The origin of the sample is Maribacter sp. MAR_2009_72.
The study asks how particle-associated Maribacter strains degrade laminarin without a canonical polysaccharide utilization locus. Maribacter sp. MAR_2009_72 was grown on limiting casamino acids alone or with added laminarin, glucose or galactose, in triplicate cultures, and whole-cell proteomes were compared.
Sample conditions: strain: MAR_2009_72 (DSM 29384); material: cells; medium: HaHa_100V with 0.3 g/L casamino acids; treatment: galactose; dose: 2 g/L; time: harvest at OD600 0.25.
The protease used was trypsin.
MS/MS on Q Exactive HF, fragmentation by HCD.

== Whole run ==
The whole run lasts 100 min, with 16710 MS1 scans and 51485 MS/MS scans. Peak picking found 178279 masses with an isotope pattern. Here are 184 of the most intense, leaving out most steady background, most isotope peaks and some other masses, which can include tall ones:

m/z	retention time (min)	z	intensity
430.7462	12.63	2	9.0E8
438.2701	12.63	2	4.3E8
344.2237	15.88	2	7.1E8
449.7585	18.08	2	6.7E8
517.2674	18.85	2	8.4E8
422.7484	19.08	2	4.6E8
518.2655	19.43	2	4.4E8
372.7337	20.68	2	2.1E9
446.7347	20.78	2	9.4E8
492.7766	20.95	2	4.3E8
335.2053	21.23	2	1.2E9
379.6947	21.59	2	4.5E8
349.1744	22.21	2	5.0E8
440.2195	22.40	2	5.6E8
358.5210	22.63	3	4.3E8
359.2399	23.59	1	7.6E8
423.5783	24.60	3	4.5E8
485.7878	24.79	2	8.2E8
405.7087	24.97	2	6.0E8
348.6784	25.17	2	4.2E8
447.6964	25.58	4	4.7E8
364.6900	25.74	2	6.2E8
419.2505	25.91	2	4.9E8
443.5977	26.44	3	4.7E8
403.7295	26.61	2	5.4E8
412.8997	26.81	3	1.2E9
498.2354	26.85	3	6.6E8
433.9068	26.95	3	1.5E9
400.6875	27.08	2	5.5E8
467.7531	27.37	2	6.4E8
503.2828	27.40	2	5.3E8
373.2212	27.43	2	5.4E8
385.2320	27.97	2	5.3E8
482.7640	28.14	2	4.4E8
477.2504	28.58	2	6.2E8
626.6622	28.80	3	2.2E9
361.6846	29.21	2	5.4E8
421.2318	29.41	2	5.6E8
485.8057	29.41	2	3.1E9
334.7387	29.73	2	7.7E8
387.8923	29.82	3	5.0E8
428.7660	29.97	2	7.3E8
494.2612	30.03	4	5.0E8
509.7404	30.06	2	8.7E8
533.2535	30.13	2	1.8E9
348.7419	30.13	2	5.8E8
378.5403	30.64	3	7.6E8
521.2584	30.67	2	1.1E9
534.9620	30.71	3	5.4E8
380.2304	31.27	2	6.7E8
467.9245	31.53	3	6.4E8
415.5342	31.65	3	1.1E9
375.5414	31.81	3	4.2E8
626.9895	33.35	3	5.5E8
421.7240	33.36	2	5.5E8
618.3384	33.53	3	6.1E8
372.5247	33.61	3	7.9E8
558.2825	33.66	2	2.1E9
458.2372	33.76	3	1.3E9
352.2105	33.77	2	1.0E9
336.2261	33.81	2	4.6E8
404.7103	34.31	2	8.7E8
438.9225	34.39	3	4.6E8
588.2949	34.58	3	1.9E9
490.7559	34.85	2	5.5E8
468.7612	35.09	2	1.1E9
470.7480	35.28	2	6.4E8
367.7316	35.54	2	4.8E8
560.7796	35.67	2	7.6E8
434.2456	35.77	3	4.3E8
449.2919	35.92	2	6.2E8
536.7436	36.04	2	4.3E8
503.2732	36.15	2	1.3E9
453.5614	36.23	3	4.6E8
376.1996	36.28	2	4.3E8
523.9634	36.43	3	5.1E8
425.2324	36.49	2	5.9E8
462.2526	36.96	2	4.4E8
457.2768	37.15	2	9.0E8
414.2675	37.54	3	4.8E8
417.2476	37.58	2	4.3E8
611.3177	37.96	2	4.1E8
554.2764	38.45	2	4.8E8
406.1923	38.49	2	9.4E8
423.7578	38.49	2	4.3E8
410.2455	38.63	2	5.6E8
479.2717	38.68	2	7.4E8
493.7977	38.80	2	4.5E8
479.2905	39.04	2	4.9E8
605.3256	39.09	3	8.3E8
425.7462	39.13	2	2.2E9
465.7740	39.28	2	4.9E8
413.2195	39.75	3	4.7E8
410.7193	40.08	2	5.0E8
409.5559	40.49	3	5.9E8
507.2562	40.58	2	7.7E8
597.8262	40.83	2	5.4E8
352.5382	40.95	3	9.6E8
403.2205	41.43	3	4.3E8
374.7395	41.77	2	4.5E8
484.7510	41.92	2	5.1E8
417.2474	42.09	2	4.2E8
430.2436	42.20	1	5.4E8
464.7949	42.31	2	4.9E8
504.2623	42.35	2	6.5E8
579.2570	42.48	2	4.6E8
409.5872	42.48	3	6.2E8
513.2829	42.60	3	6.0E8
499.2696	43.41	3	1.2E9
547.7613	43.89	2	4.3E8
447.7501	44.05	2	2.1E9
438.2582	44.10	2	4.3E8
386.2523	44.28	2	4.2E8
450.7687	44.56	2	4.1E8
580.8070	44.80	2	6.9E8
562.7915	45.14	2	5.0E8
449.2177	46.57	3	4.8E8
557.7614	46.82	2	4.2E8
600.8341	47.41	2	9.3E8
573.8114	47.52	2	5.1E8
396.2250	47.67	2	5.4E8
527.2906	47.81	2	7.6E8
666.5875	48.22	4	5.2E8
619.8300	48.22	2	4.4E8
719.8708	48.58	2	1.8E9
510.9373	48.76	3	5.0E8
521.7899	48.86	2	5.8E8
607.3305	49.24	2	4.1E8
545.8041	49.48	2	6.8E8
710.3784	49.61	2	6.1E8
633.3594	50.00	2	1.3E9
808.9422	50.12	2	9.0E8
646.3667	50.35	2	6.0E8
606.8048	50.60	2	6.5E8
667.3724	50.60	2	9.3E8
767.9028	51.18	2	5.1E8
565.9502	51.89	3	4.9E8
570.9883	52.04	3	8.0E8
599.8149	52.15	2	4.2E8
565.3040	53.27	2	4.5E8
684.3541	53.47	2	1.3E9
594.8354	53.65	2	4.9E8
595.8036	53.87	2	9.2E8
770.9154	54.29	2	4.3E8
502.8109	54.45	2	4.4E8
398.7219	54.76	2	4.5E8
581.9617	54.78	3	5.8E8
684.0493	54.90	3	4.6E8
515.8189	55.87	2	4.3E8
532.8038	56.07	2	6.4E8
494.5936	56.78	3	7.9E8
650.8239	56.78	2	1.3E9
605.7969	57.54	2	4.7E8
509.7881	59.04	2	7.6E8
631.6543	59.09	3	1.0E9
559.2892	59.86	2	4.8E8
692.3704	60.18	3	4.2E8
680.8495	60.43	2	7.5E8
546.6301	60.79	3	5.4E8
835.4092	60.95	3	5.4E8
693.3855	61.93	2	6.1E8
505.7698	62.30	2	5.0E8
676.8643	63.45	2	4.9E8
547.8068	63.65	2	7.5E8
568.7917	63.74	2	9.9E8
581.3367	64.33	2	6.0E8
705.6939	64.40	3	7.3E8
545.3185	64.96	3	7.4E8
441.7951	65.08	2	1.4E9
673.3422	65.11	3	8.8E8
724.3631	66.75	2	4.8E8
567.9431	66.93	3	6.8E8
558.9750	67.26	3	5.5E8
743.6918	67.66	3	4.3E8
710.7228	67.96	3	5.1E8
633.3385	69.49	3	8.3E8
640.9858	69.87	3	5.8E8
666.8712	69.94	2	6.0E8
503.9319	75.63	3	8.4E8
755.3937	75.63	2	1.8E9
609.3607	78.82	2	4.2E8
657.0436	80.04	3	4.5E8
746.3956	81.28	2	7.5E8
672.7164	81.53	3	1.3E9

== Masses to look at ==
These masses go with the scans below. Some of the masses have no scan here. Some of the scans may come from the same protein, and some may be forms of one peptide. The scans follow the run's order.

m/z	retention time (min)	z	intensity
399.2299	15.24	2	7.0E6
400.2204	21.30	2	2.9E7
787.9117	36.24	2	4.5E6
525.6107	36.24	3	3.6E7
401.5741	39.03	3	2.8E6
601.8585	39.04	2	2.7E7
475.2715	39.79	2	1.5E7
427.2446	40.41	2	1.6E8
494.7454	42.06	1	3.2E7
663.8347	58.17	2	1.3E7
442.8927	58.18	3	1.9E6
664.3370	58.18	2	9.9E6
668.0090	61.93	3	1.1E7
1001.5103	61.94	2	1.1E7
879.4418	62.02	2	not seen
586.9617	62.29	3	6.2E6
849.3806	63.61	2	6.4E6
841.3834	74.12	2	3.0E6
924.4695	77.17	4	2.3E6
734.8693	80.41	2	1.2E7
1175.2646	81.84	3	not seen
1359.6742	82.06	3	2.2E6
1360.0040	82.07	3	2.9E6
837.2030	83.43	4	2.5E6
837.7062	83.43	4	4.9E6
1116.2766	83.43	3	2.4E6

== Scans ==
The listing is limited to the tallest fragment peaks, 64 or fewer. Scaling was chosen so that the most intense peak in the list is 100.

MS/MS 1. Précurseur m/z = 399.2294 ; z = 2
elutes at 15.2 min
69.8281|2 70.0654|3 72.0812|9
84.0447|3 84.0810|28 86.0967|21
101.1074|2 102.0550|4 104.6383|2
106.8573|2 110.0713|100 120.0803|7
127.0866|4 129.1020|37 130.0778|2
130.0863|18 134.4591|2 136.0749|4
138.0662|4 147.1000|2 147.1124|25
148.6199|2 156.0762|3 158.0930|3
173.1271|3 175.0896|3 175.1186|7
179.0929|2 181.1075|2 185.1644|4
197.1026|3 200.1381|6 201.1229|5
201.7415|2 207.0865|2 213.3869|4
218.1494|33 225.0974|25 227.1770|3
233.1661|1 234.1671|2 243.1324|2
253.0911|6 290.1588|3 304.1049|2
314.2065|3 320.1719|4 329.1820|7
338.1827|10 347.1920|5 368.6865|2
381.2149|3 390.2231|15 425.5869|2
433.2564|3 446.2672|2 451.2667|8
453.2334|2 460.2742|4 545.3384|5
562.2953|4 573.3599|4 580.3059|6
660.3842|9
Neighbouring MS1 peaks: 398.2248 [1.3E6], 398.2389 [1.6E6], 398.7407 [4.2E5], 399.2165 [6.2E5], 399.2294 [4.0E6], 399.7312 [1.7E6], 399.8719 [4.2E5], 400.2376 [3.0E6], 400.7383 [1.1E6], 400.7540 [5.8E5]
Annotation: [(147.1124, "y1"), (218.1494, "y2"), (347.1920, "y3"), (460.2742, "y4"), (573.3599, "y5"), (660.3842, "y6"), (225.0974, "b2"), (338.1827, "b3"), (451.2667, "b4"), (580.3059, "b5"), (129.1020, "y1-H2O"), (130.0863, "y1-NH3"), (200.1381, "y2-H2O"), (201.1229, "y2-NH3"), (329.1820, "y3-H2O"), (207.0865, "b2-H2O"), (320.1719, "b3-H2O"), (433.2564, "b4-H2O"), (562.2953, "b5-H2O"), (197.1026, "a2"), (390.2231, "p-H2O++"), (227.1770, "int(II)"), (243.1324, "int(IE)"), (314.2065, "int(SII)"), (84.0447, "imm E-H2O"), (84.0810, "imm K-NH3"), (86.0967, "imm L/I"), (101.1074, "imm K"), (102.0550, "imm E"), (110.0713, "imm H")]
Best candidate: HSIIEAK
Reliability: 99%

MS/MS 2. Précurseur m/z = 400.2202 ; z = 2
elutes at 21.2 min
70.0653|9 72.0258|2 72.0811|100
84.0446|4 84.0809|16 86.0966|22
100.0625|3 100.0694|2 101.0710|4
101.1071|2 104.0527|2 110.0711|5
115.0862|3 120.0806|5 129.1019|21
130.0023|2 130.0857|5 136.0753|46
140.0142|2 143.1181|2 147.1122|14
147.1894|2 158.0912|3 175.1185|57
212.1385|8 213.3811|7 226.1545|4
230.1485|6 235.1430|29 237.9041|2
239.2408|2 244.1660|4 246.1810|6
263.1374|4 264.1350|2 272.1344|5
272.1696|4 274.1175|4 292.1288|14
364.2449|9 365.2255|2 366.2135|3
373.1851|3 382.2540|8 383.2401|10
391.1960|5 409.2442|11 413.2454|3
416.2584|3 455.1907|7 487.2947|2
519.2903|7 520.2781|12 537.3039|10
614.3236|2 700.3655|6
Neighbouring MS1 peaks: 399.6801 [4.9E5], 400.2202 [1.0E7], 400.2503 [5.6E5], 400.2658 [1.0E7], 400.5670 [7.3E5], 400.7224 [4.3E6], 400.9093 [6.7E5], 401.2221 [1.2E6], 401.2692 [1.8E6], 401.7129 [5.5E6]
Annotation: no ion series assigned
Best candidate: no peptide assigned

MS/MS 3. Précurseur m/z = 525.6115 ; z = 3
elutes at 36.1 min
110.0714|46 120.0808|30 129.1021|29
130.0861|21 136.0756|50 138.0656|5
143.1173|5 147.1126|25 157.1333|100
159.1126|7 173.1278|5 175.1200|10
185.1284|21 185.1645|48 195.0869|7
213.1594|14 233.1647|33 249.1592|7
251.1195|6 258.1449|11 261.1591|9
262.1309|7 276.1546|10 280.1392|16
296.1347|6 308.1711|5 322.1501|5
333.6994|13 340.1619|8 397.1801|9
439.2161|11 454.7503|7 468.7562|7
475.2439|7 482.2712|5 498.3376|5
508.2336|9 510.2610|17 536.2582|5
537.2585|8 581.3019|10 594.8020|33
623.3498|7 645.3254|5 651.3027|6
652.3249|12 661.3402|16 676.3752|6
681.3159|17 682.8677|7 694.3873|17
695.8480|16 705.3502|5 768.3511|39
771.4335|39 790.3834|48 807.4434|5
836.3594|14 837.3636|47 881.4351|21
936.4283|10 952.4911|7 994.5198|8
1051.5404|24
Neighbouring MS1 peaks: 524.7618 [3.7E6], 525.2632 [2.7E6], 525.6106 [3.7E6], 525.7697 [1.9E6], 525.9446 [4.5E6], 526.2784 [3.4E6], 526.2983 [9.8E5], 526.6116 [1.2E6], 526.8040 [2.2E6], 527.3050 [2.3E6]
Annotation: [(147.1126, "y1"), (276.1546, "y2"), (439.2161, "y3"), (681.3159, "y6"), (768.3511, "y7"), (881.4351, "y8"), (994.5198, "y9"), (1051.5404, "y10"), (594.8020, "y11++"), (645.3254, "y12++"), (695.8480, "y13++"), (185.1284, "b2"), (581.3019, "b6"), (694.3873, "b7"), (129.1021, "y1-H2O"), (130.0861, "y1-NH3"), (258.1449, "y2-H2O"), (676.3752, "b7-H2O"), (157.1333, "a2"), (195.0869, "int(HG)"), (296.1347, "int(THG)"), (308.1711, "int(HGL)"), (322.1501, "int(TTH-H2O)"), (340.1619, "int(TTH)"), (397.1801, "int(TTHG)"), (110.0714, "imm H"), (136.0756, "imm Y")]
Best candidate: AITTHGLLSGNAYEK
Reliability: 99%

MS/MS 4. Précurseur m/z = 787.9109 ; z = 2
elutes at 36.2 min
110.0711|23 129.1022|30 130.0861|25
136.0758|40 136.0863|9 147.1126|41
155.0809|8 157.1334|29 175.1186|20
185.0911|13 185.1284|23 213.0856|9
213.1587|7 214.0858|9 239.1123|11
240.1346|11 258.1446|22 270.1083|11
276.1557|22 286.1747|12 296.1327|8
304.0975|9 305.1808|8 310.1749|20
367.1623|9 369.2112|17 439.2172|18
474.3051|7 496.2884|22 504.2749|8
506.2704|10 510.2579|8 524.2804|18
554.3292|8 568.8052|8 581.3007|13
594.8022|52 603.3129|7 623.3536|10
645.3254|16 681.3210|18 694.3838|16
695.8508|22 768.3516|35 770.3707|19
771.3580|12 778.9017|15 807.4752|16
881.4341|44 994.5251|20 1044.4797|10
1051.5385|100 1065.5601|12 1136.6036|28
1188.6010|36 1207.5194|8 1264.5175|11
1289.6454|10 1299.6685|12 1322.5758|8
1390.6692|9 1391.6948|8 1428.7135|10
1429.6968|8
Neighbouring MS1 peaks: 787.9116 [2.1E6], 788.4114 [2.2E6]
Same neutral mass as scan 3, in a different charge state and at about the same time. Recurring here: that scan's y6, y7, y8, y9, y10, y11++, y12++ and y13++.
Annotation: [(147.1126, "y1"), (276.1557, "y2"), (439.2172, "y3"), (510.2579, "y4"), (681.3210, "y6"), (768.3516, "y7"), (881.4341, "y8"), (994.5251, "y9"), (1051.5385, "y10"), (1188.6010, "y11"), (594.8022, "y11++"), (1289.6454, "y12"), (645.3254, "y12++"), (695.8508, "y13++"), (185.1284, "b2"), (286.1747, "b3"), (524.2804, "b5"), (581.3007, "b6"), (694.3838, "b7"), (807.4752, "b8"), (1065.5601, "b11"), (1136.6036, "b12"), (568.8052, "b12++"), (1299.6685, "b13"), (1428.7135, "b14"), (129.1022, "y1-H2O"), (130.0861, "y1-NH3"), (258.1446, "y2-H2O"), (369.2112, "b4-H2O"), (506.2704, "b5-H2O"), (157.1334, "a2"), (496.2884, "a5"), (778.9017, "p-H2O++"), (239.1123, "int(TH)"), (296.1327, "int(THG)"), (110.0711, "imm H"), (136.0758, "imm Y")]
Best candidate: AITTHGLLSGNAYEK
Reliability: 99%

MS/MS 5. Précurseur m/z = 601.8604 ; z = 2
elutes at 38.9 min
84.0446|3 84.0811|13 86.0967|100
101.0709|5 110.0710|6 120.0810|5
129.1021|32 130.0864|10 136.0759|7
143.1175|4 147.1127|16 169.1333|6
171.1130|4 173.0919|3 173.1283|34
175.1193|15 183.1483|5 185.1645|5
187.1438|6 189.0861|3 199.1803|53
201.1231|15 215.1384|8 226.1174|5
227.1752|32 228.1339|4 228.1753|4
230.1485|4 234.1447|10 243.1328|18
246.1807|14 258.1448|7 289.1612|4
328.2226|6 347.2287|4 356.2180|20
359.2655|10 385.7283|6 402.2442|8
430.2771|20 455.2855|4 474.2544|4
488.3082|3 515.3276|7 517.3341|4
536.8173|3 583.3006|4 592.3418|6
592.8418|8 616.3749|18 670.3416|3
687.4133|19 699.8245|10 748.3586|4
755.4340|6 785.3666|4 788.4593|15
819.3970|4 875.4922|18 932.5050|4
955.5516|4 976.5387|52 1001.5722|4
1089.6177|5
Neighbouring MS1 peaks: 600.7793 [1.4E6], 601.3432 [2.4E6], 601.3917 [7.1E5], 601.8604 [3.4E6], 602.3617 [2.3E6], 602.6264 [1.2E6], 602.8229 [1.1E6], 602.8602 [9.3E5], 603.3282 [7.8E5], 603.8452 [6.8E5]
Annotation: [(175.1193, "y1"), (289.1612, "y2"), (402.2442, "y3"), (515.3276, "y4"), (616.3749, "y5"), (687.4133, "y6"), (788.4593, "y7"), (875.4922, "y8"), (976.5387, "y9"), (1089.6177, "y10"), (227.1752, "b2"), (328.2226, "b3"), (385.7283, "y7-H2O++"), (199.1803, "a2"), (173.0919, "int(TA)"), (187.1438, "int(LT-CO)"), (189.0861, "int(TS)"), (215.1384, "int(LT)"), (228.1339, "int(IN)"), (86.0967, "imm L/I")]
Best candidate: ILTSTATIINR
Reliability: 99%

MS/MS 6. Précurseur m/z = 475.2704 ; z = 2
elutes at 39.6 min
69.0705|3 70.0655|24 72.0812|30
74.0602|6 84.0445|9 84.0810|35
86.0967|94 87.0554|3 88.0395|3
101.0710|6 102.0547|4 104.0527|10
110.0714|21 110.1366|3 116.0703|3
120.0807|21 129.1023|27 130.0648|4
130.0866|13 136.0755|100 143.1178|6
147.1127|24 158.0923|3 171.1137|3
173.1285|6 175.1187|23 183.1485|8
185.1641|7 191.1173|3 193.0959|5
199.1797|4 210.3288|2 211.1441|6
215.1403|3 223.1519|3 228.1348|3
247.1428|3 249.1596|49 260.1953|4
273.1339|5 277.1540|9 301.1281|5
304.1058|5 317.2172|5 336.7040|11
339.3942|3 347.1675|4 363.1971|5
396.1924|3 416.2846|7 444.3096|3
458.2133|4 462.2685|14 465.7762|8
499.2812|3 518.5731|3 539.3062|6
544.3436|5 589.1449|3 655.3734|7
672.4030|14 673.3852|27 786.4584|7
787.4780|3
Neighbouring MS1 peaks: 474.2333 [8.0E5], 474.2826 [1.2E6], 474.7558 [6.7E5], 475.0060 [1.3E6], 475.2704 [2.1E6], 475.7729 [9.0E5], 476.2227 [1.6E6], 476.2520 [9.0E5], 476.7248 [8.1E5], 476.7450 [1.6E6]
Annotation: [(147.1127, "y1"), (260.1953, "y2"), (317.2172, "y3"), (416.2846, "y4"), (544.3436, "y5"), (673.3852, "y6"), (277.1540, "b2"), (129.1023, "y1-H2O"), (130.0866, "y1-NH3"), (655.3734, "y6-H2O"), (249.1596, "a2"), (143.1178, "int(GL-CO)"), (171.1137, "int(GL)"), (228.1348, "int(QV)"), (72.0812, "imm V"), (84.0445, "imm E-H2O"), (84.0810, "imm K-NH3"), (86.0967, "imm L/I"), (101.0710, "imm Q"), (102.0547, "imm E"), (136.0755, "imm Y")]
Best candidate: YLEQVGLK
Reliability: 99%
From: ABC transport system ATP-binding protein (SAMN05192545_2773, A0ABY0US24, Maribacter dokdonensis)

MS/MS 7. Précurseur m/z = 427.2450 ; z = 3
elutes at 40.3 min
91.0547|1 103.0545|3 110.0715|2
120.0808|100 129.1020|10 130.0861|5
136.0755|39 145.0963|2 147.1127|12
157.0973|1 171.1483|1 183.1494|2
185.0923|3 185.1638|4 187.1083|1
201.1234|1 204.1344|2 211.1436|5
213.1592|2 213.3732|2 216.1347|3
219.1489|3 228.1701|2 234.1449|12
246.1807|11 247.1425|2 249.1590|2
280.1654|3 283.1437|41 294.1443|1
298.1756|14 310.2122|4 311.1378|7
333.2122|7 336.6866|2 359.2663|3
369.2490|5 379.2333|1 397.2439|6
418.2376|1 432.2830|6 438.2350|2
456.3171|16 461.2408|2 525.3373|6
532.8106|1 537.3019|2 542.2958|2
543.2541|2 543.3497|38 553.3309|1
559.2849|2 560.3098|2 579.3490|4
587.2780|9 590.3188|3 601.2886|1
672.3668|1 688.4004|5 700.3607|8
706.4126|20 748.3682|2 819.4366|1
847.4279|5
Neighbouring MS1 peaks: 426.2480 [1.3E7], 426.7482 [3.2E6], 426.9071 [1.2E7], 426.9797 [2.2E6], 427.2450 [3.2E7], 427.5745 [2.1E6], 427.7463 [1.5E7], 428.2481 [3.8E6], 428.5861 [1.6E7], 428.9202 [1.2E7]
Annotation: [(147.1127, "y1"), (234.1449, "y2"), (333.2122, "y3"), (432.2830, "y4"), (579.3490, "y5"), (532.8106, "y9++"), (590.3188, "y10++"), (587.2780, "b5"), (294.1443, "b5++"), (700.3607, "b6"), (847.4279, "b7"), (129.1020, "y1-H2O"), (130.0861, "y1-NH3"), (216.1347, "y2-H2O"), (187.1083, "a2"), (559.2849, "a5"), (672.3668, "a6"), (819.4366, "a7"), (120.0808, "imm F")]
Best candidate: VDRSELFVVSK at M+1
Reliability: 90%

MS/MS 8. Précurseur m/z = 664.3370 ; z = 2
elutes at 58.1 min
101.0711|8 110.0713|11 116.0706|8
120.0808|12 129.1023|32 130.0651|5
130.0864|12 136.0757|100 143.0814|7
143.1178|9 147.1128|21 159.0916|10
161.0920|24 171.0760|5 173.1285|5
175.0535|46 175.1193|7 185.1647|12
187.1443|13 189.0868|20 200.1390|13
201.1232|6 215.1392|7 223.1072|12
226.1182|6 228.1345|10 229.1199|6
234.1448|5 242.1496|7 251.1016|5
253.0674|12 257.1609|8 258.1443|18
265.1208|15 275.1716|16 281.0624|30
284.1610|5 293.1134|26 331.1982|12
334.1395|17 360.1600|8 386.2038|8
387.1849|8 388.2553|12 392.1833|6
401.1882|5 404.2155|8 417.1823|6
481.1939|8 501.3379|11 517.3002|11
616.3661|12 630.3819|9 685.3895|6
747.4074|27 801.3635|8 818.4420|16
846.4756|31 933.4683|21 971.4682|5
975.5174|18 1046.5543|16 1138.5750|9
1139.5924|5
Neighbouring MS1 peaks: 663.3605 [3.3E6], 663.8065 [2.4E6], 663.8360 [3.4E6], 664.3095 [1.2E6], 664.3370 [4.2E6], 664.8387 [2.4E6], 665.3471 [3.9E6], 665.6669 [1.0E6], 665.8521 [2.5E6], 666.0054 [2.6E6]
Annotation: [(147.1128, "y1"), (275.1716, "y2"), (388.2553, "y3"), (501.3379, "y4"), (616.3661, "y5"), (747.4074, "y6"), (846.4756, "y7"), (975.5174, "y8"), (1138.5750, "y9"), (189.0868, "b2"), (481.1939, "b4"), (129.1023, "y1-H2O"), (130.0864, "y1-NH3"), (257.1609, "y2-H2O"), (258.1443, "y2-NH3"), (171.0760, "b2-H2O"), (334.1395, "b3-H2O"), (161.0920, "a2"), (201.1232, "int(EV-CO)"), (223.1072, "int(SY-CO)"), (229.1199, "int(EV)"), (242.1496, "int(IQ)"), (251.1016, "int(SY)"), (265.1208, "int(YE-CO)"), (293.1134, "int(YE)"), (360.1600, "int(EVM)"), (392.1833, "int(YEV)"), (101.0711, "imm Q"), (136.0757, "imm Y")]
Best candidate: TSYEVMDLIQK at M+1
Reliability: 99%
From: ABC transport system ATP-binding protein (SAMN05192545_2773, A0ABY0US24, Maribacter dokdonensis)

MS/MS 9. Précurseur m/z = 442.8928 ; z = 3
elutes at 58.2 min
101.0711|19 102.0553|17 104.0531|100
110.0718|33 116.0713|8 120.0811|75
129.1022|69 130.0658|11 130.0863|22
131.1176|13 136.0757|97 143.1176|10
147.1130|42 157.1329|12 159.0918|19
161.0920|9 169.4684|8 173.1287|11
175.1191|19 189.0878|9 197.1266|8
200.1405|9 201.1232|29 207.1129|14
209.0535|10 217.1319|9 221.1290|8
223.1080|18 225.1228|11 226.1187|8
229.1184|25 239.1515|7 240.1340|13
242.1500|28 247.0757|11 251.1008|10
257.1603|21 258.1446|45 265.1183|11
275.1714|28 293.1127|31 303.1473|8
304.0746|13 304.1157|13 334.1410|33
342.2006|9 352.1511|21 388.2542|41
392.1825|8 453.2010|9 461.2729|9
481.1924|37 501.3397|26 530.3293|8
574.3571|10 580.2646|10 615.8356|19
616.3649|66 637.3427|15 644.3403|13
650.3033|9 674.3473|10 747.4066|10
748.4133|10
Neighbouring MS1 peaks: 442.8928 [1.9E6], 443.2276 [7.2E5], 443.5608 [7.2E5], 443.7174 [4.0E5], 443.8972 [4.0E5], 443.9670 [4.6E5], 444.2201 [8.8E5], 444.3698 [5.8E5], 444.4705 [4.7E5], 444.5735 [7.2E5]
Annotation: [(147.1130, "y1"), (275.1714, "y2"), (388.2542, "y3"), (501.3397, "y4"), (616.3649, "y5"), (747.4066, "y6"), (189.0878, "b2"), (352.1511, "b3"), (481.1924, "b4"), (580.2646, "b5"), (129.1022, "y1-H2O"), (130.0863, "y1-NH3"), (257.1603, "y2-H2O"), (258.1446, "y2-NH3"), (334.1410, "b3-H2O"), (161.0920, "a2"), (453.2010, "a4"), (201.1232, "int(EV-CO)"), (223.1080, "int(SY-CO)"), (229.1184, "int(EV)"), (242.1500, "int(IQ)"), (247.0757, "int(MD)"), (251.1008, "int(SY)"), (265.1183, "int(YE-CO)"), (293.1127, "int(YE)"), (342.2006, "int(DLI)"), (392.1825, "int(YEV)"), (101.0711, "imm Q"), (102.0553, "imm E"), (104.0531, "imm M"), (136.0757, "imm Y")]
Best candidate: TSYEVMDLIQK
Reliability: 99%
From: ABC transport system ATP-binding protein (SAMN05192545_2773, A0ABY0US24, Maribacter dokdonensis)

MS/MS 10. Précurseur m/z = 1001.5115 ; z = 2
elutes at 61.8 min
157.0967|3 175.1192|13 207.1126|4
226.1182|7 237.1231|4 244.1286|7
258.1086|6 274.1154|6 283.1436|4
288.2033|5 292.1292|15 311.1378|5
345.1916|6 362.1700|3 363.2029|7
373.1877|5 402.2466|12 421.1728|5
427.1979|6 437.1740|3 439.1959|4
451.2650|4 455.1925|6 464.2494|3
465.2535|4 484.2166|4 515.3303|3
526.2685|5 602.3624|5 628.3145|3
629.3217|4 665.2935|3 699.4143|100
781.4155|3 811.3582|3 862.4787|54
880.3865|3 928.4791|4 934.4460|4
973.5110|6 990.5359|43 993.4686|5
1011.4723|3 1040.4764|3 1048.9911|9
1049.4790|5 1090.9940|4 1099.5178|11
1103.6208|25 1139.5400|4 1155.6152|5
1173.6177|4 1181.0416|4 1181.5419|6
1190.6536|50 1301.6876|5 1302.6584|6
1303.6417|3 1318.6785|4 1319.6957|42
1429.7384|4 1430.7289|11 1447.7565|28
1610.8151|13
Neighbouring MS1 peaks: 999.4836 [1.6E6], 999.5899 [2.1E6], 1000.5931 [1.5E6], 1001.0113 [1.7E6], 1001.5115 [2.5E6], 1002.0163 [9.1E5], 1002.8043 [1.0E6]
Annotation: [(175.1192, "y1"), (288.2033, "y2"), (402.2466, "y3"), (515.3303, "y4"), (602.3624, "y5"), (699.4143, "y6"), (862.4787, "y7"), (990.5359, "y8"), (1103.6208, "y9"), (1190.6536, "y10"), (1319.6957, "y11"), (1447.7565, "y12"), (1610.8151, "y13"), (157.0967, "b2"), (244.1286, "b3"), (811.3582, "b7"), (1011.4723, "b9"), (1139.5400, "b10"), (973.5110, "y8-NH3"), (1173.6177, "y10-NH3"), (1301.6876, "y11-H2O"), (1302.6584, "y11-NH3"), (1429.7384, "y12-H2O"), (1430.7289, "y12-NH3"), (226.1182, "b3-H2O"), (373.1877, "b4-H2O"), (665.2935, "b6-NH3"), (880.3865, "b8-H2O"), (993.4686, "b9-H2O"), (258.1086, "int(QE)"), (283.1436, "int(FY-CO)"), (292.1292, "int(YQ)"), (311.1378, "int(FY)"), (421.1728, "int(YQE)"), (439.1959, "int(FYQ)"), (455.1925, "int(GSFY)")]
Best candidate: VGSFYQESLQYPSLNIR at M+1
Reliability: 99%

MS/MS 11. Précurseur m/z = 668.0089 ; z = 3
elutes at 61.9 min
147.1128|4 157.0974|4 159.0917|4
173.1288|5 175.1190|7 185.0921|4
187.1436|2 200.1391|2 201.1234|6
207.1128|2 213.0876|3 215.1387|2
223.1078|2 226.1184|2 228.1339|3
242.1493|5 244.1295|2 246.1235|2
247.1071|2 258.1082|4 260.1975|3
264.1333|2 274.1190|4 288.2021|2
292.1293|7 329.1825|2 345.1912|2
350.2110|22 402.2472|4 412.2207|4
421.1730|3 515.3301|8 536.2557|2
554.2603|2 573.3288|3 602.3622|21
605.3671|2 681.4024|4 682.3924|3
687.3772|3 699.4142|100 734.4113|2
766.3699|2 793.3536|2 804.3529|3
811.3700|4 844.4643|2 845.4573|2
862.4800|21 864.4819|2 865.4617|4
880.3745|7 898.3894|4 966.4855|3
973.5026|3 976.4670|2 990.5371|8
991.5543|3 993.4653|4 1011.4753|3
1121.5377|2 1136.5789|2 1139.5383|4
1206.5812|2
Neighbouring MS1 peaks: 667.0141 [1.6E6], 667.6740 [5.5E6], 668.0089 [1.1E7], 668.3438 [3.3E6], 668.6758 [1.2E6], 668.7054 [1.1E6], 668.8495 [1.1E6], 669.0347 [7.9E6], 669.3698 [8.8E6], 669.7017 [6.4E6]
Annotation: [(175.1190, "y1"), (288.2021, "y2"), (402.2472, "y3"), (515.3301, "y4"), (602.3622, "y5"), (699.4142, "y6"), (350.2110, "y6++"), (862.4800, "y7"), (990.5371, "y8"), (157.0974, "b2"), (244.1295, "b3"), (554.2603, "b5"), (811.3700, "b7"), (898.3894, "b8"), (1011.4753, "b9"), (1139.5383, "b10"), (681.4024, "y6-H2O"), (682.3924, "y6-NH3"), (844.4643, "y7-H2O"), (845.4573, "y7-NH3"), (973.5026, "y8-NH3"), (226.1184, "b3-H2O"), (536.2557, "b5-H2O"), (793.3536, "b7-H2O"), (993.4653, "b9-H2O"), (173.1288, "int(SL-CO)"), (185.0921, "int(PS)"), (200.1391, "int(LN-CO)"), (201.1234, "int(SL)"), (228.1339, "int(LN)"), (242.1493, "int(LQ)"), (258.1082, "int(QE)"), (264.1333, "int(YQ-CO)"), (292.1293, "int(YQ)"), (329.1825, "int(SLQ)"), (412.2207, "int(PSLN)"), (421.1730, "int(YQE)")]
Best candidate: VGSFYQESLQYPSLNIR at M+1
Reliability: 99%

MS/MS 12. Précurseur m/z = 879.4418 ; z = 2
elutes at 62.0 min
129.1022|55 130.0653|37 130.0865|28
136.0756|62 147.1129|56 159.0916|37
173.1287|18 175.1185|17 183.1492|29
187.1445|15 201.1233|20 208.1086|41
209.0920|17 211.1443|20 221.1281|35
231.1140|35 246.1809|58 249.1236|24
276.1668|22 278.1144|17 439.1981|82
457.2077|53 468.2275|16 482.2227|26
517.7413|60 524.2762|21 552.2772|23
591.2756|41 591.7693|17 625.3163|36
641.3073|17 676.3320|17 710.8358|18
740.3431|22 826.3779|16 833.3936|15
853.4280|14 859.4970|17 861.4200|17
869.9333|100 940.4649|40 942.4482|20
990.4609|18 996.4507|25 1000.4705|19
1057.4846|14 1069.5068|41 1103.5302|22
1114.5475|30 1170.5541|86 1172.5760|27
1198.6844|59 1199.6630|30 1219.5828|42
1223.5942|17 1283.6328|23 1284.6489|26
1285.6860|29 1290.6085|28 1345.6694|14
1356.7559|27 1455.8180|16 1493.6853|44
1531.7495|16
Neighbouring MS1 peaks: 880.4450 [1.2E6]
Annotation: [(147.1129, "y1"), (246.1809, "y2"), (524.2762, "y4"), (625.3163, "y5"), (740.3431, "y6"), (853.4280, "y7"), (940.4649, "y8"), (1069.5068, "y9"), (1170.5541, "y10"), (1283.6328, "y11"), (1531.7495, "y13"), (129.1022, "y1-H2O"), (130.0865, "y1-NH3"), (208.1086, "b2-H2O"), (209.0920, "b2-NH3"), (457.2077, "b4-NH3"), (1114.5475, "b10-H2O"), (1493.6853, "b13-H2O"), (869.9333, "p-H2O++"), (136.0756, "imm Y")]
Best candidate: QPFTLTESLDTYDVK at M+1
Reliability: 99%

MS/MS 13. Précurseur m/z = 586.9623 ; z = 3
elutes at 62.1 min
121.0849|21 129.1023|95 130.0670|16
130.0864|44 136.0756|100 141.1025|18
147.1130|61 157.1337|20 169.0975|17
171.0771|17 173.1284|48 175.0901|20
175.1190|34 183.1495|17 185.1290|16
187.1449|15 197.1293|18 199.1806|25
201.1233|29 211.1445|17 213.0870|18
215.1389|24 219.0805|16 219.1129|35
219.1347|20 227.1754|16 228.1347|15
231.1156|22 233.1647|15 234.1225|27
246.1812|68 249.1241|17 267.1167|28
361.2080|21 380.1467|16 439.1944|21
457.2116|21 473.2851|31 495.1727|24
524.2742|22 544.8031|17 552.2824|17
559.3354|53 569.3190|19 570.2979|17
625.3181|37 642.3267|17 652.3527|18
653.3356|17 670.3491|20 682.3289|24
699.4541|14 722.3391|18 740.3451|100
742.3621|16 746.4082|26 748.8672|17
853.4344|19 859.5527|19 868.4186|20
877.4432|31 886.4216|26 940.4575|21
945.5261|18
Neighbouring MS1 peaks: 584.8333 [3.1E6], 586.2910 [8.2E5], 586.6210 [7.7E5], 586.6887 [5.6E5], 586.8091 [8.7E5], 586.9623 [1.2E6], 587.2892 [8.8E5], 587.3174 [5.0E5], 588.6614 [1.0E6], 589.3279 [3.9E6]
Annotation: [(147.1130, "y1"), (246.1812, "y2"), (361.2080, "y3"), (524.2742, "y4"), (625.3181, "y5"), (740.3451, "y6"), (853.4344, "y7"), (940.4575, "y8"), (642.3267, "y11++"), (129.1023, "y1-H2O"), (130.0864, "y1-NH3"), (722.3391, "y6-H2O"), (457.2116, "b4-NH3"), (570.2979, "b5-NH3"), (670.3491, "b6-H2O"), (886.4216, "b8-H2O"), (380.1467, "int(DTY)"), (495.1727, "int(DTYD)"), (136.0756, "imm Y")]
Best candidate: QPFTLTESLDTYDVK at M+2
Reliability: 99%

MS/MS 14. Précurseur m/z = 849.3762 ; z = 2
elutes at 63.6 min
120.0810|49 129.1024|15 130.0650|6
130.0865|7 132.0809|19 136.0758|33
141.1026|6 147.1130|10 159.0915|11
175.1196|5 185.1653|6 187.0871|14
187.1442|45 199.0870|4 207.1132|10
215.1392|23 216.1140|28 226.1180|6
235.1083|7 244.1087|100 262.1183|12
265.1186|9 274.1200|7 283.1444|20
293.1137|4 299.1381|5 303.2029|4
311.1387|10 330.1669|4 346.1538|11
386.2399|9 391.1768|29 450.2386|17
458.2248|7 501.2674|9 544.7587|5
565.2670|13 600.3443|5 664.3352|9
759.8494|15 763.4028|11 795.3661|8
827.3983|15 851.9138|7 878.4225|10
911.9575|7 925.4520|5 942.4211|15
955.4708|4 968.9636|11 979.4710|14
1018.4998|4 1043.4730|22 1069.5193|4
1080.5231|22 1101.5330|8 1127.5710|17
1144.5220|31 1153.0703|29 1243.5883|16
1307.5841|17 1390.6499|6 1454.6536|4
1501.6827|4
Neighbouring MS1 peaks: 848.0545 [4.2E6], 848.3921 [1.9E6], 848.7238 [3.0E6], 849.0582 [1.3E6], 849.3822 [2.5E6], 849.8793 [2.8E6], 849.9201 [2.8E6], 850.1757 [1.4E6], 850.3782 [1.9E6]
Annotation: [(147.1130, "y1"), (303.2029, "y3"), (450.2386, "y4"), (565.2670, "y5"), (664.3352, "y6"), (827.3983, "y7"), (942.4211, "y8"), (1043.4730, "y9"), (1144.5220, "y10"), (1307.5841, "y11"), (1454.6536, "y12"), (244.1087, "b2"), (391.1768, "b3"), (129.1024, "y1-H2O"), (130.0865, "y1-NH3"), (386.2399, "y4-CH4SO"), (501.2674, "y5-CH4SO"), (763.4028, "y7-CH4SO"), (878.4225, "y8-CH4SO"), (979.4710, "y9-CH4SO"), (1080.5231, "y10-CH4SO"), (1243.5883, "y11-CH4SO"), (1390.6499, "y12-CH4SO"), (216.1140, "a2"), (265.1186, "int(YT)"), (283.1444, "int(FY-CO)"), (311.1387, "int(FY)"), (120.0810, "imm F"), (136.0758, "imm Y"), (159.0915, "imm W")]
Best candidate: GWFYTTDYVDM(ox)GVK
Reliability: 99%

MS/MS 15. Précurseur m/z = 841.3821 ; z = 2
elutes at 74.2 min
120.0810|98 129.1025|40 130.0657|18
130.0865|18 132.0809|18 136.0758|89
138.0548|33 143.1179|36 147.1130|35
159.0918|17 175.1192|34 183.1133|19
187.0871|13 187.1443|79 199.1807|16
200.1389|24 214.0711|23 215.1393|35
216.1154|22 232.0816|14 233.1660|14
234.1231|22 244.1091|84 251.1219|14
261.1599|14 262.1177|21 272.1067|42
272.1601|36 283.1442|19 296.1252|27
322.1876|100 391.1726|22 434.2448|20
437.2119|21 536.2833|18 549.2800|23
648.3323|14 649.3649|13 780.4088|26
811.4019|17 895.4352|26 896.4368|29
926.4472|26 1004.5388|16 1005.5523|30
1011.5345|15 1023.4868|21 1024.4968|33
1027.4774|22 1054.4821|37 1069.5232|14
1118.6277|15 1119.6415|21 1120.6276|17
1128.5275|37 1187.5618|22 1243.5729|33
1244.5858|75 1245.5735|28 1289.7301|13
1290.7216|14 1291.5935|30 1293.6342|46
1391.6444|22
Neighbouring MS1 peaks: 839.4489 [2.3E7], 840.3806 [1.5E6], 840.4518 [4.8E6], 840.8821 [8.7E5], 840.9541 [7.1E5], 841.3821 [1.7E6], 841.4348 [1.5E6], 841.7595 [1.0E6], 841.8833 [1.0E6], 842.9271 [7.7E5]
Compared with scan 14, this peptide measures about 15.99 Da lighter. Shared peaks include scan 14's b2, b3 and y1. Moved by the same mass: that scan's y4 to 434.2448, y6 to 648.3323, y7 to 811.4019, y9 to 1027.4774, y10 to 1128.5275.
Annotation: [(147.1130, "y1"), (434.2448, "y4"), (648.3323, "y6"), (811.4019, "y7"), (1027.4774, "y9"), (1128.5275, "y10"), (1291.5935, "y11"), (244.1091, "b2"), (391.1726, "b3"), (129.1025, "y1-H2O"), (130.0865, "y1-NH3"), (216.1154, "a2"), (120.0810, "imm F"), (136.0758, "imm Y"), (159.0918, "imm W")]
Best candidate: GWFYTTDYVDMGVK
Reliability: 99%

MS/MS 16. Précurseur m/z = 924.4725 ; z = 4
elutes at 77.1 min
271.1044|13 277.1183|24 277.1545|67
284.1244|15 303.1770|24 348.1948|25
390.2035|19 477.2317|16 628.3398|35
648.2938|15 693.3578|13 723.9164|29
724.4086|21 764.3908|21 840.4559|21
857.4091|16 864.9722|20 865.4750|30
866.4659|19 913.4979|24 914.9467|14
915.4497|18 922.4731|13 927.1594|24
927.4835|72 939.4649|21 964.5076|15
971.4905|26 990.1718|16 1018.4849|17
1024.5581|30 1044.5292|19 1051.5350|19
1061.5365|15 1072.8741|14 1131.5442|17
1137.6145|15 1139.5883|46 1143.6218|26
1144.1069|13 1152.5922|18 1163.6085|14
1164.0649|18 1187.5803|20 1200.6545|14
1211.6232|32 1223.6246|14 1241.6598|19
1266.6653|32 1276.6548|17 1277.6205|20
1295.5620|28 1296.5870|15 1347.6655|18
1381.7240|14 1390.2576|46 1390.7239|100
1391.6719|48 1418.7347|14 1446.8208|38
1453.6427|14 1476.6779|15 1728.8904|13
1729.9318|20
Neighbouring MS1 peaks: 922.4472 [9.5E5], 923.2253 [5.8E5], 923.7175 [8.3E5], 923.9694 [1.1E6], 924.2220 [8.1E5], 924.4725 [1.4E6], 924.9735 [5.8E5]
Annotation: [(840.4559, "y8"), (1024.5581, "y10"), (1139.5883, "y11"), (1276.6548, "y12"), (1418.7347, "y14"), (866.4659, "y17++"), (1211.6232, "y23++"), (927.1594, "y26+++"), (277.1545, "b2"), (348.1948, "b3"), (477.2317, "b4"), (1152.5922, "y22-NH3++"), (1381.7240, "y26-NH3++"), (1164.0649, "b21-H2O++")]
Best candidate: YIAEFTGMPFITAENKFEALAAHDAIVESHGALK at M+3
Reliability: 80%
Competing matches: YIAEFTGMPFITAEN(deam)KFEALAAHDAIVESHGALK at M+2 (10%)
A deamidated peptide is hard to tell from a heavier isotope of the unmodified one.

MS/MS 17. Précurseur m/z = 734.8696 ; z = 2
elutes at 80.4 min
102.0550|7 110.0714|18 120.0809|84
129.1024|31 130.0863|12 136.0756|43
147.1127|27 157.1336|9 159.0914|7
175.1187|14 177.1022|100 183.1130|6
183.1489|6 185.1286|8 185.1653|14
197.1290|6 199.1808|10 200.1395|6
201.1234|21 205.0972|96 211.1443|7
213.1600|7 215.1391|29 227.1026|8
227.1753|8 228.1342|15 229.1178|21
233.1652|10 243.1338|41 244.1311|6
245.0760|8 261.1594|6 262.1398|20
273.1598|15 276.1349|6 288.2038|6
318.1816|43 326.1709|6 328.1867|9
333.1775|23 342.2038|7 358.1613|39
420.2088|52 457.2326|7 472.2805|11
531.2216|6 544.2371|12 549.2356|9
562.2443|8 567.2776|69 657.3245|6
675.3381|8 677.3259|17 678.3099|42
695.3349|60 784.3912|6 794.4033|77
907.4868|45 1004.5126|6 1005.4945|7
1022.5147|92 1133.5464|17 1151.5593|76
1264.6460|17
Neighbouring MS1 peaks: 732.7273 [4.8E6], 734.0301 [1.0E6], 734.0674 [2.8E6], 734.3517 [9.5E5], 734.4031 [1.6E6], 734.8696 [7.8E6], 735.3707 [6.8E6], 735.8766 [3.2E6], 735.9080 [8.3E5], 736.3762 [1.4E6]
Annotation: [(147.1127, "y1"), (262.1398, "y2"), (333.1775, "y3"), (420.2088, "y4"), (567.2776, "y5"), (695.3349, "y6"), (794.4033, "y7"), (907.4868, "y8"), (1022.5147, "y9"), (1151.5593, "y10"), (1264.6460, "y11"), (205.0972, "b2"), (318.1816, "b3"), (675.3381, "b6"), (129.1024, "y1-H2O"), (130.0863, "y1-NH3"), (244.1311, "y2-H2O"), (677.3259, "y6-H2O"), (678.3099, "y6-NH3"), (1004.5126, "y9-H2O"), (1005.4945, "y9-NH3"), (1133.5464, "y10-H2O"), (544.2371, "b5-H2O"), (657.3245, "b6-H2O"), (177.1022, "a2"), (185.1653, "int(LV-CO)"), (200.1395, "int(VQ-CO)"), (201.1234, "int(DL-CO)"), (213.1600, "int(LV)"), (215.1391, "int(LE-CO)"), (228.1342, "int(VQ)"), (229.1178, "int(DL)"), (233.1652, "int(FL-CO)"), (243.1338, "int(LE)"), (245.0760, "int(ED)"), (261.1594, "int(FL)"), (276.1349, "int(QF)"), (328.1867, "int(DLV)"), (358.1613, "int(LED)"), (457.2326, "int(EDLV)"), (102.0550, "imm E"), (120.0809, "imm F")]
Best candidate: GFLEDLVQFSADK
Reliability: 99%

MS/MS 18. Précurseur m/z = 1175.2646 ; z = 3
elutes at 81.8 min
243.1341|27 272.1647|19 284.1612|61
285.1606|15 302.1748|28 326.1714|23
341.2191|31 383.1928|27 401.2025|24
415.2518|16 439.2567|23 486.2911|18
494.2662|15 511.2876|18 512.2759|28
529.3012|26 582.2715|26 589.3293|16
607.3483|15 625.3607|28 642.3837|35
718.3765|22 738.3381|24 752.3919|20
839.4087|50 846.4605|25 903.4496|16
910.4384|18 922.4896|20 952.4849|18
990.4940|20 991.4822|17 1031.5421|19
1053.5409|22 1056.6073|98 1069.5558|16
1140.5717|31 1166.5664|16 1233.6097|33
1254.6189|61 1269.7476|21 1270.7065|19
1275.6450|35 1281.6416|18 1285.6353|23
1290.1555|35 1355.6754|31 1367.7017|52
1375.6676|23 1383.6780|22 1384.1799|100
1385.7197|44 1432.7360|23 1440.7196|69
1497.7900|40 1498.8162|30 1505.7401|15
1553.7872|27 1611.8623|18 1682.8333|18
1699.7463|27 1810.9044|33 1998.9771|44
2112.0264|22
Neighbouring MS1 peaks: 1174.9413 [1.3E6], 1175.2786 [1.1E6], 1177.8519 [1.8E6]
Annotation: [(718.3765, "y6"), (846.4605, "y7"), (1056.6073, "y9"), (1270.7065, "y11"), (1385.7197, "y12"), (1498.8162, "y13"), (302.1748, "b3"), (415.2518, "b4"), (529.3012, "b5"), (642.3837, "b6"), (1367.7017, "y12-H2O"), (284.1612, "b3-H2O"), (511.2876, "b5-H2O"), (512.2759, "b5-NH3"), (625.3607, "b6-NH3"), (341.2191, "int(LLN)")]
Best candidate: STLLNILGM(ox)LDSSDSGEYILDN(deam)VPIKNLNETK
Reliability: 85%
From: ABC transport system ATP-binding protein (SAMN05192545_2773, A0ABY0US24, Maribacter dokdonensis)

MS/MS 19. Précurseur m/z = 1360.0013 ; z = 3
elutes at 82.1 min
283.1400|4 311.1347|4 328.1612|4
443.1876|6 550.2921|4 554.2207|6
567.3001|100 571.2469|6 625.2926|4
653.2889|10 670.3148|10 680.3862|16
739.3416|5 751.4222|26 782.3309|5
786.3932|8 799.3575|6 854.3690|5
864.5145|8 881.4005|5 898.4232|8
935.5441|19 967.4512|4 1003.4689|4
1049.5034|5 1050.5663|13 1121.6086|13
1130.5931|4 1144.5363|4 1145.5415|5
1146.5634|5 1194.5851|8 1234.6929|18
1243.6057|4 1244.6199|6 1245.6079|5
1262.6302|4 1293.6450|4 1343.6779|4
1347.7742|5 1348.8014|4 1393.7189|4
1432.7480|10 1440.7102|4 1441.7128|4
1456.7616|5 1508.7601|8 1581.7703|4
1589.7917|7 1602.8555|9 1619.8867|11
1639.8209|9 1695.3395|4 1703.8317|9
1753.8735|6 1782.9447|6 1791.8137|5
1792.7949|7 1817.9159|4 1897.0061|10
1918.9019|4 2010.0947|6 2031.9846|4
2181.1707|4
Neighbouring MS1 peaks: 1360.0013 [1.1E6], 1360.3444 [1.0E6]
Annotation: [(567.3001, "y5"), (680.3862, "y6"), (751.4222, "y7"), (864.5145, "y8"), (935.5441, "y9"), (1050.5663, "y10"), (1121.6086, "y11"), (1234.6929, "y12"), (1347.7742, "y13"), (1619.8867, "y16"), (1782.9447, "y17"), (1897.0061, "y18"), (2010.0947, "y19"), (1393.7189, "y26++"), (1508.7601, "y28++"), (1639.8209, "y30++"), (1753.8735, "y32++"), (1817.9159, "y33++"), (328.1612, "b4"), (443.1876, "b5"), (571.2469, "b6"), (670.3148, "b7"), (799.3575, "b8"), (898.4232, "b9"), (1602.8555, "y16-NH3"), (1581.7703, "y29-NH3++"), (1695.3395, "y31-H2O++"), (311.1347, "b4-NH3"), (554.2207, "b6-NH3"), (653.2889, "b7-NH3"), (782.3309, "b8-NH3"), (881.4005, "b9-NH3")]
Best candidate: ANAADQVEVYN(deam)DYSVEQGIINYGNTILADAIAIPTHGR at M+1
Reliability: 80%
Competing matches: ANAADQVEVYNDYSVEQ(deam)GIINYGNTILADAIAIPTHGR at M+1 (5%)

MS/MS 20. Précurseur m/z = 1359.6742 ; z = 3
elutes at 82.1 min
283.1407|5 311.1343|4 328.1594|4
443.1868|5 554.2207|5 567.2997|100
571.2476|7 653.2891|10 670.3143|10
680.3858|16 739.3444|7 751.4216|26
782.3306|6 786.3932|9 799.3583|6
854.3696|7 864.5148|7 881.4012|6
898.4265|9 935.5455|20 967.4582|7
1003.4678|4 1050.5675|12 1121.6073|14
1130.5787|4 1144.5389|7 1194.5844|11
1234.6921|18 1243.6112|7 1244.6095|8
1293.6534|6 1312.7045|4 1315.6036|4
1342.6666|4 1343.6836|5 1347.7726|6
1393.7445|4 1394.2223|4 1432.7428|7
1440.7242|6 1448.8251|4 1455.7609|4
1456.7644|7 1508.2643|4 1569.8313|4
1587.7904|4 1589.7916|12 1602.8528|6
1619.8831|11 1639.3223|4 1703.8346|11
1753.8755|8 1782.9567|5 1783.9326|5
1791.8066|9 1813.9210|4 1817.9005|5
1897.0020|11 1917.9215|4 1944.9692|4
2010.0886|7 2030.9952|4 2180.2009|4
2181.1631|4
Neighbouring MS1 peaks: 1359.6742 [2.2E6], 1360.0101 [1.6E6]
Annotation: [(567.2997, "y5"), (680.3858, "y6"), (751.4216, "y7"), (864.5148, "y8"), (935.5455, "y9"), (1050.5675, "y10"), (1121.6073, "y11"), (1234.6921, "y12"), (1347.7726, "y13"), (1448.8251, "y14"), (1619.8831, "y16"), (1782.9567, "y17"), (1897.0020, "y18"), (2010.0886, "y19"), (2180.2009, "y21"), (1393.7445, "y26++"), (1508.2643, "y28++"), (1589.7916, "y29++"), (1639.3223, "y30++"), (1703.8346, "y31++"), (328.1594, "b4"), (443.1868, "b5"), (571.2476, "b6"), (670.3143, "b7"), (799.3583, "b8"), (898.4265, "b9"), (1602.8528, "y16-NH3"), (311.1343, "b4-NH3"), (554.2207, "b6-NH3"), (653.2891, "b7-NH3"), (782.3306, "b8-NH3"), (881.4012, "b9-NH3")]
Best candidate: ANAADQVEVYNDYSVEQGIINYGNTILADAIAIPTHGR at M+1
Reliability: 98%

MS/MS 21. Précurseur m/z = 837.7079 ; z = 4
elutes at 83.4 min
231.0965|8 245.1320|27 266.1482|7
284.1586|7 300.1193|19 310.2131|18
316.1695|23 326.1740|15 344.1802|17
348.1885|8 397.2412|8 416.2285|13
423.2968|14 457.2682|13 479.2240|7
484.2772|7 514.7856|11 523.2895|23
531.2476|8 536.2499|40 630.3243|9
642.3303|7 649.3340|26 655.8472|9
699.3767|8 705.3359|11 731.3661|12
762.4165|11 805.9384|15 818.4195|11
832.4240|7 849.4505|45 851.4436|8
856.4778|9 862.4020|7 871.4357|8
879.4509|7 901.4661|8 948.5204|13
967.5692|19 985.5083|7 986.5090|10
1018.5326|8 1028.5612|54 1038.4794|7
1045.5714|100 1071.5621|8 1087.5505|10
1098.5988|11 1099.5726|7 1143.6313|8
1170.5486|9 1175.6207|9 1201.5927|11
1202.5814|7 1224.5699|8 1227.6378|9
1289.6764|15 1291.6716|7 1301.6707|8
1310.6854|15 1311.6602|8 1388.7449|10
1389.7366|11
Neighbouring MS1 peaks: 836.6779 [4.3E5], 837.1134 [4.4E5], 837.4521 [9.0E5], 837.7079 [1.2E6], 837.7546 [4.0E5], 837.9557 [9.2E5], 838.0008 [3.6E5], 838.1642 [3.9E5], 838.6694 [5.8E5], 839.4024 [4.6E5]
Annotation: [(348.1885, "y3"), (479.2240, "y4"), (536.2499, "y5"), (649.3340, "y6"), (762.4165, "y7"), (849.4505, "y8"), (948.5204, "y9"), (1045.5714, "y10"), (523.2895, "y10++"), (1388.7449, "y25++"), (344.1802, "b3"), (457.2682, "b4"), (856.4778, "b8"), (805.9384, "b14++"), (316.1695, "y6-H2O++"), (832.4240, "y8-NH3"), (416.2285, "y8-H2O++"), (326.1740, "b3-H2O"), (231.0965, "int(TE)"), (266.1482, "int(PVS-H2O)"), (284.1586, "int(PVS)"), (310.2131, "int(LPV)")]
Best candidate: ITEILTNALNIEREFITESLPVSLIGMNSK at M+2
Reliability: 90%

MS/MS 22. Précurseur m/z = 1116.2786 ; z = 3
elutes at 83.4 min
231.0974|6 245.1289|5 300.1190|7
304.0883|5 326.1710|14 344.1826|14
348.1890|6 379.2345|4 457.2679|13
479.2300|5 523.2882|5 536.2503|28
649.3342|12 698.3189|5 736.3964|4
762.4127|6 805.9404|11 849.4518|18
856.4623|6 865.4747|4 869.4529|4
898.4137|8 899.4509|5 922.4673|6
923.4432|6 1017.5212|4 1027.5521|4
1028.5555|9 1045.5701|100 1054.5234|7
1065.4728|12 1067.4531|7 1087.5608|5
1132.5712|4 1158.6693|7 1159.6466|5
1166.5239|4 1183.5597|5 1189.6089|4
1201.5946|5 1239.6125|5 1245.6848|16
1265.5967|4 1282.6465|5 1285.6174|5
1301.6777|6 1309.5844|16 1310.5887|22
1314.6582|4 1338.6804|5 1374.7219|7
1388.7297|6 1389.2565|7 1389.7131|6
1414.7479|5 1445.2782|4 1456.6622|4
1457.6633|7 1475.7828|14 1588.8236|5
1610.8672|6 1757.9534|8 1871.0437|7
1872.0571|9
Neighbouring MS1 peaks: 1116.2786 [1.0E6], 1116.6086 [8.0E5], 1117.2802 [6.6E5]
Annotation: [(348.1890, "y3"), (479.2300, "y4"), (536.2503, "y5"), (649.3342, "y6"), (762.4127, "y7"), (849.4518, "y8"), (1045.5701, "y10"), (523.2882, "y10++"), (1158.6693, "y11"), (1245.6848, "y12"), (1374.7219, "y13"), (1475.7828, "y14"), (1388.7297, "y25++"), (1445.2782, "y26++"), (344.1826, "b3"), (457.2679, "b4"), (1610.8672, "b14"), (805.9404, "b14++"), (1757.9534, "b15"), (1871.0437, "b16"), (1027.5521, "y10-H2O"), (1028.5555, "y10-NH3"), (326.1710, "b3-H2O"), (231.0974, "int(TE)"), (1872.0571, "b16 isotope")]
Best candidate: ITEILTNALNIEREFITESLPVSLIGMNSK at M+1
Reliability: 99%

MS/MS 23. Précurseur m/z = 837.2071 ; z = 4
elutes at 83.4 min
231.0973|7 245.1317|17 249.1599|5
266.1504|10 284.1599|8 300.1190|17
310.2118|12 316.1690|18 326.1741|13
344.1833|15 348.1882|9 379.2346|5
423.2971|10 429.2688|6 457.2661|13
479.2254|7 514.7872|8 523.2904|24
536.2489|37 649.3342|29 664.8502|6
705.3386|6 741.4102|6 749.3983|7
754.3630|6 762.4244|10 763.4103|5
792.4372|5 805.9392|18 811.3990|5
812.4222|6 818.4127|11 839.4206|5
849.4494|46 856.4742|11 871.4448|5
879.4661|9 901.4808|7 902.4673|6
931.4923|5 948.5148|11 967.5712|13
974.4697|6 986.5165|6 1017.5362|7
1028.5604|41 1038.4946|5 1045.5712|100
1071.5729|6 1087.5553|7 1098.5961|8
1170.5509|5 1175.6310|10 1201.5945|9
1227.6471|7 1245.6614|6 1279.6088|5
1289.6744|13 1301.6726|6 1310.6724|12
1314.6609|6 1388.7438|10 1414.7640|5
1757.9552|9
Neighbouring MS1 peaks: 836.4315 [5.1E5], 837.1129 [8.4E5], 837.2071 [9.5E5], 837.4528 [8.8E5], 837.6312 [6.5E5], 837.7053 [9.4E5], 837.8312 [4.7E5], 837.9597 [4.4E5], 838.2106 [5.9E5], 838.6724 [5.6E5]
Annotation: [(348.1882, "y3"), (479.2254, "y4"), (536.2489, "y5"), (649.3342, "y6"), (762.4244, "y7"), (849.4494, "y8"), (948.5148, "y9"), (1045.5712, "y10"), (523.2904, "y10++"), (1245.6614, "y22++"), (1388.7438, "y25++"), (344.1833, "b3"), (457.2661, "b4"), (856.4742, "b8"), (741.4102, "b13++"), (805.9392, "b14++"), (1757.9552, "b15"), (879.4661, "b15++"), (316.1690, "y6-H2O++"), (931.4923, "y9-NH3"), (1028.5604, "y10-NH3"), (326.1741, "b3-H2O"), (429.2688, "a4"), (231.0973, "int(TE)"), (266.1504, "int(PVS-H2O)"), (284.1599, "int(PVS)"), (310.2118, "int(LPV)")]
Best candidate: ITEILTNALNIEREFITESLPVSLIGMNSK
Reliability: 99%

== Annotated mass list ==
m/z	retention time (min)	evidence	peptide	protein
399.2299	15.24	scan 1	HSIIEAK	-
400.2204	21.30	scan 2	unassigned	-
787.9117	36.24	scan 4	AITTHGLLSGNAYEK	-
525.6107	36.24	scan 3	AITTHGLLSGNAYEK	-
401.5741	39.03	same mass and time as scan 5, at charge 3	ILTSTATIINR	-
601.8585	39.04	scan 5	ILTSTATIINR	-
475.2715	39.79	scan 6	YLEQVGLK	ABC transport system ATP-binding protein (A0ABY0US24)
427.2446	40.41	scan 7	VDRSELFVVSK at M+1	-
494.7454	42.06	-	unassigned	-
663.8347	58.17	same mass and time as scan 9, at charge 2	TSYEVMDLIQK	ABC transport system ATP-binding protein (A0ABY0US24)
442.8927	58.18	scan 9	TSYEVMDLIQK	ABC transport system ATP-binding protein (A0ABY0US24)
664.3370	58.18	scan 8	TSYEVMDLIQK at M+1	ABC transport system ATP-binding protein (A0ABY0US24)
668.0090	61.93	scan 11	VGSFYQESLQYPSLNIR at M+1	-
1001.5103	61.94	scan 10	VGSFYQESLQYPSLNIR at M+1	-
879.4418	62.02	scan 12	QPFTLTESLDTYDVK at M+1	-
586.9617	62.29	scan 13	QPFTLTESLDTYDVK at M+2	-
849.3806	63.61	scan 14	GWFYTTDYVDM(ox)GVK	-
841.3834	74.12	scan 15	GWFYTTDYVDMGVK	-
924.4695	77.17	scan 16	YIAEFTGMPFITAENKFEALAAHDAIVESHGALK at M+3 (uncertain)	-
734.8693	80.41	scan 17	GFLEDLVQFSADK	-
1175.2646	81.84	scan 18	STLLNILGM(ox)LDSSDSGEYILDN(deam)VPIKNLNETK	ABC transport system ATP-binding protein (A0ABY0US24)
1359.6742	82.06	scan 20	ANAADQVEVYNDYSVEQGIINYGNTILADAIAIPTHGR at M+1	-
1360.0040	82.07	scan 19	ANAADQVEVYN(deam)DYSVEQGIINYGNTILADAIAIPTHGR at M+1 (uncertain)	-
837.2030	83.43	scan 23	ITEILTNALNIEREFITESLPVSLIGMNSK	-
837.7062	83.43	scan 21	ITEILTNALNIEREFITESLPVSLIGMNSK at M+2	-
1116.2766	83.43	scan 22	ITEILTNALNIEREFITESLPVSLIGMNSK at M+1	-

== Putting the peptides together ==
- Scans 6, 8, 9 and 18: 3 peptides of ABC transport system ATP-binding protein (SAMN05192545_2773, A0ABY0US24, Maribacter dokdonensis). These scans cover residues 45-76, 125-132 and 176-186 of its 233 residues.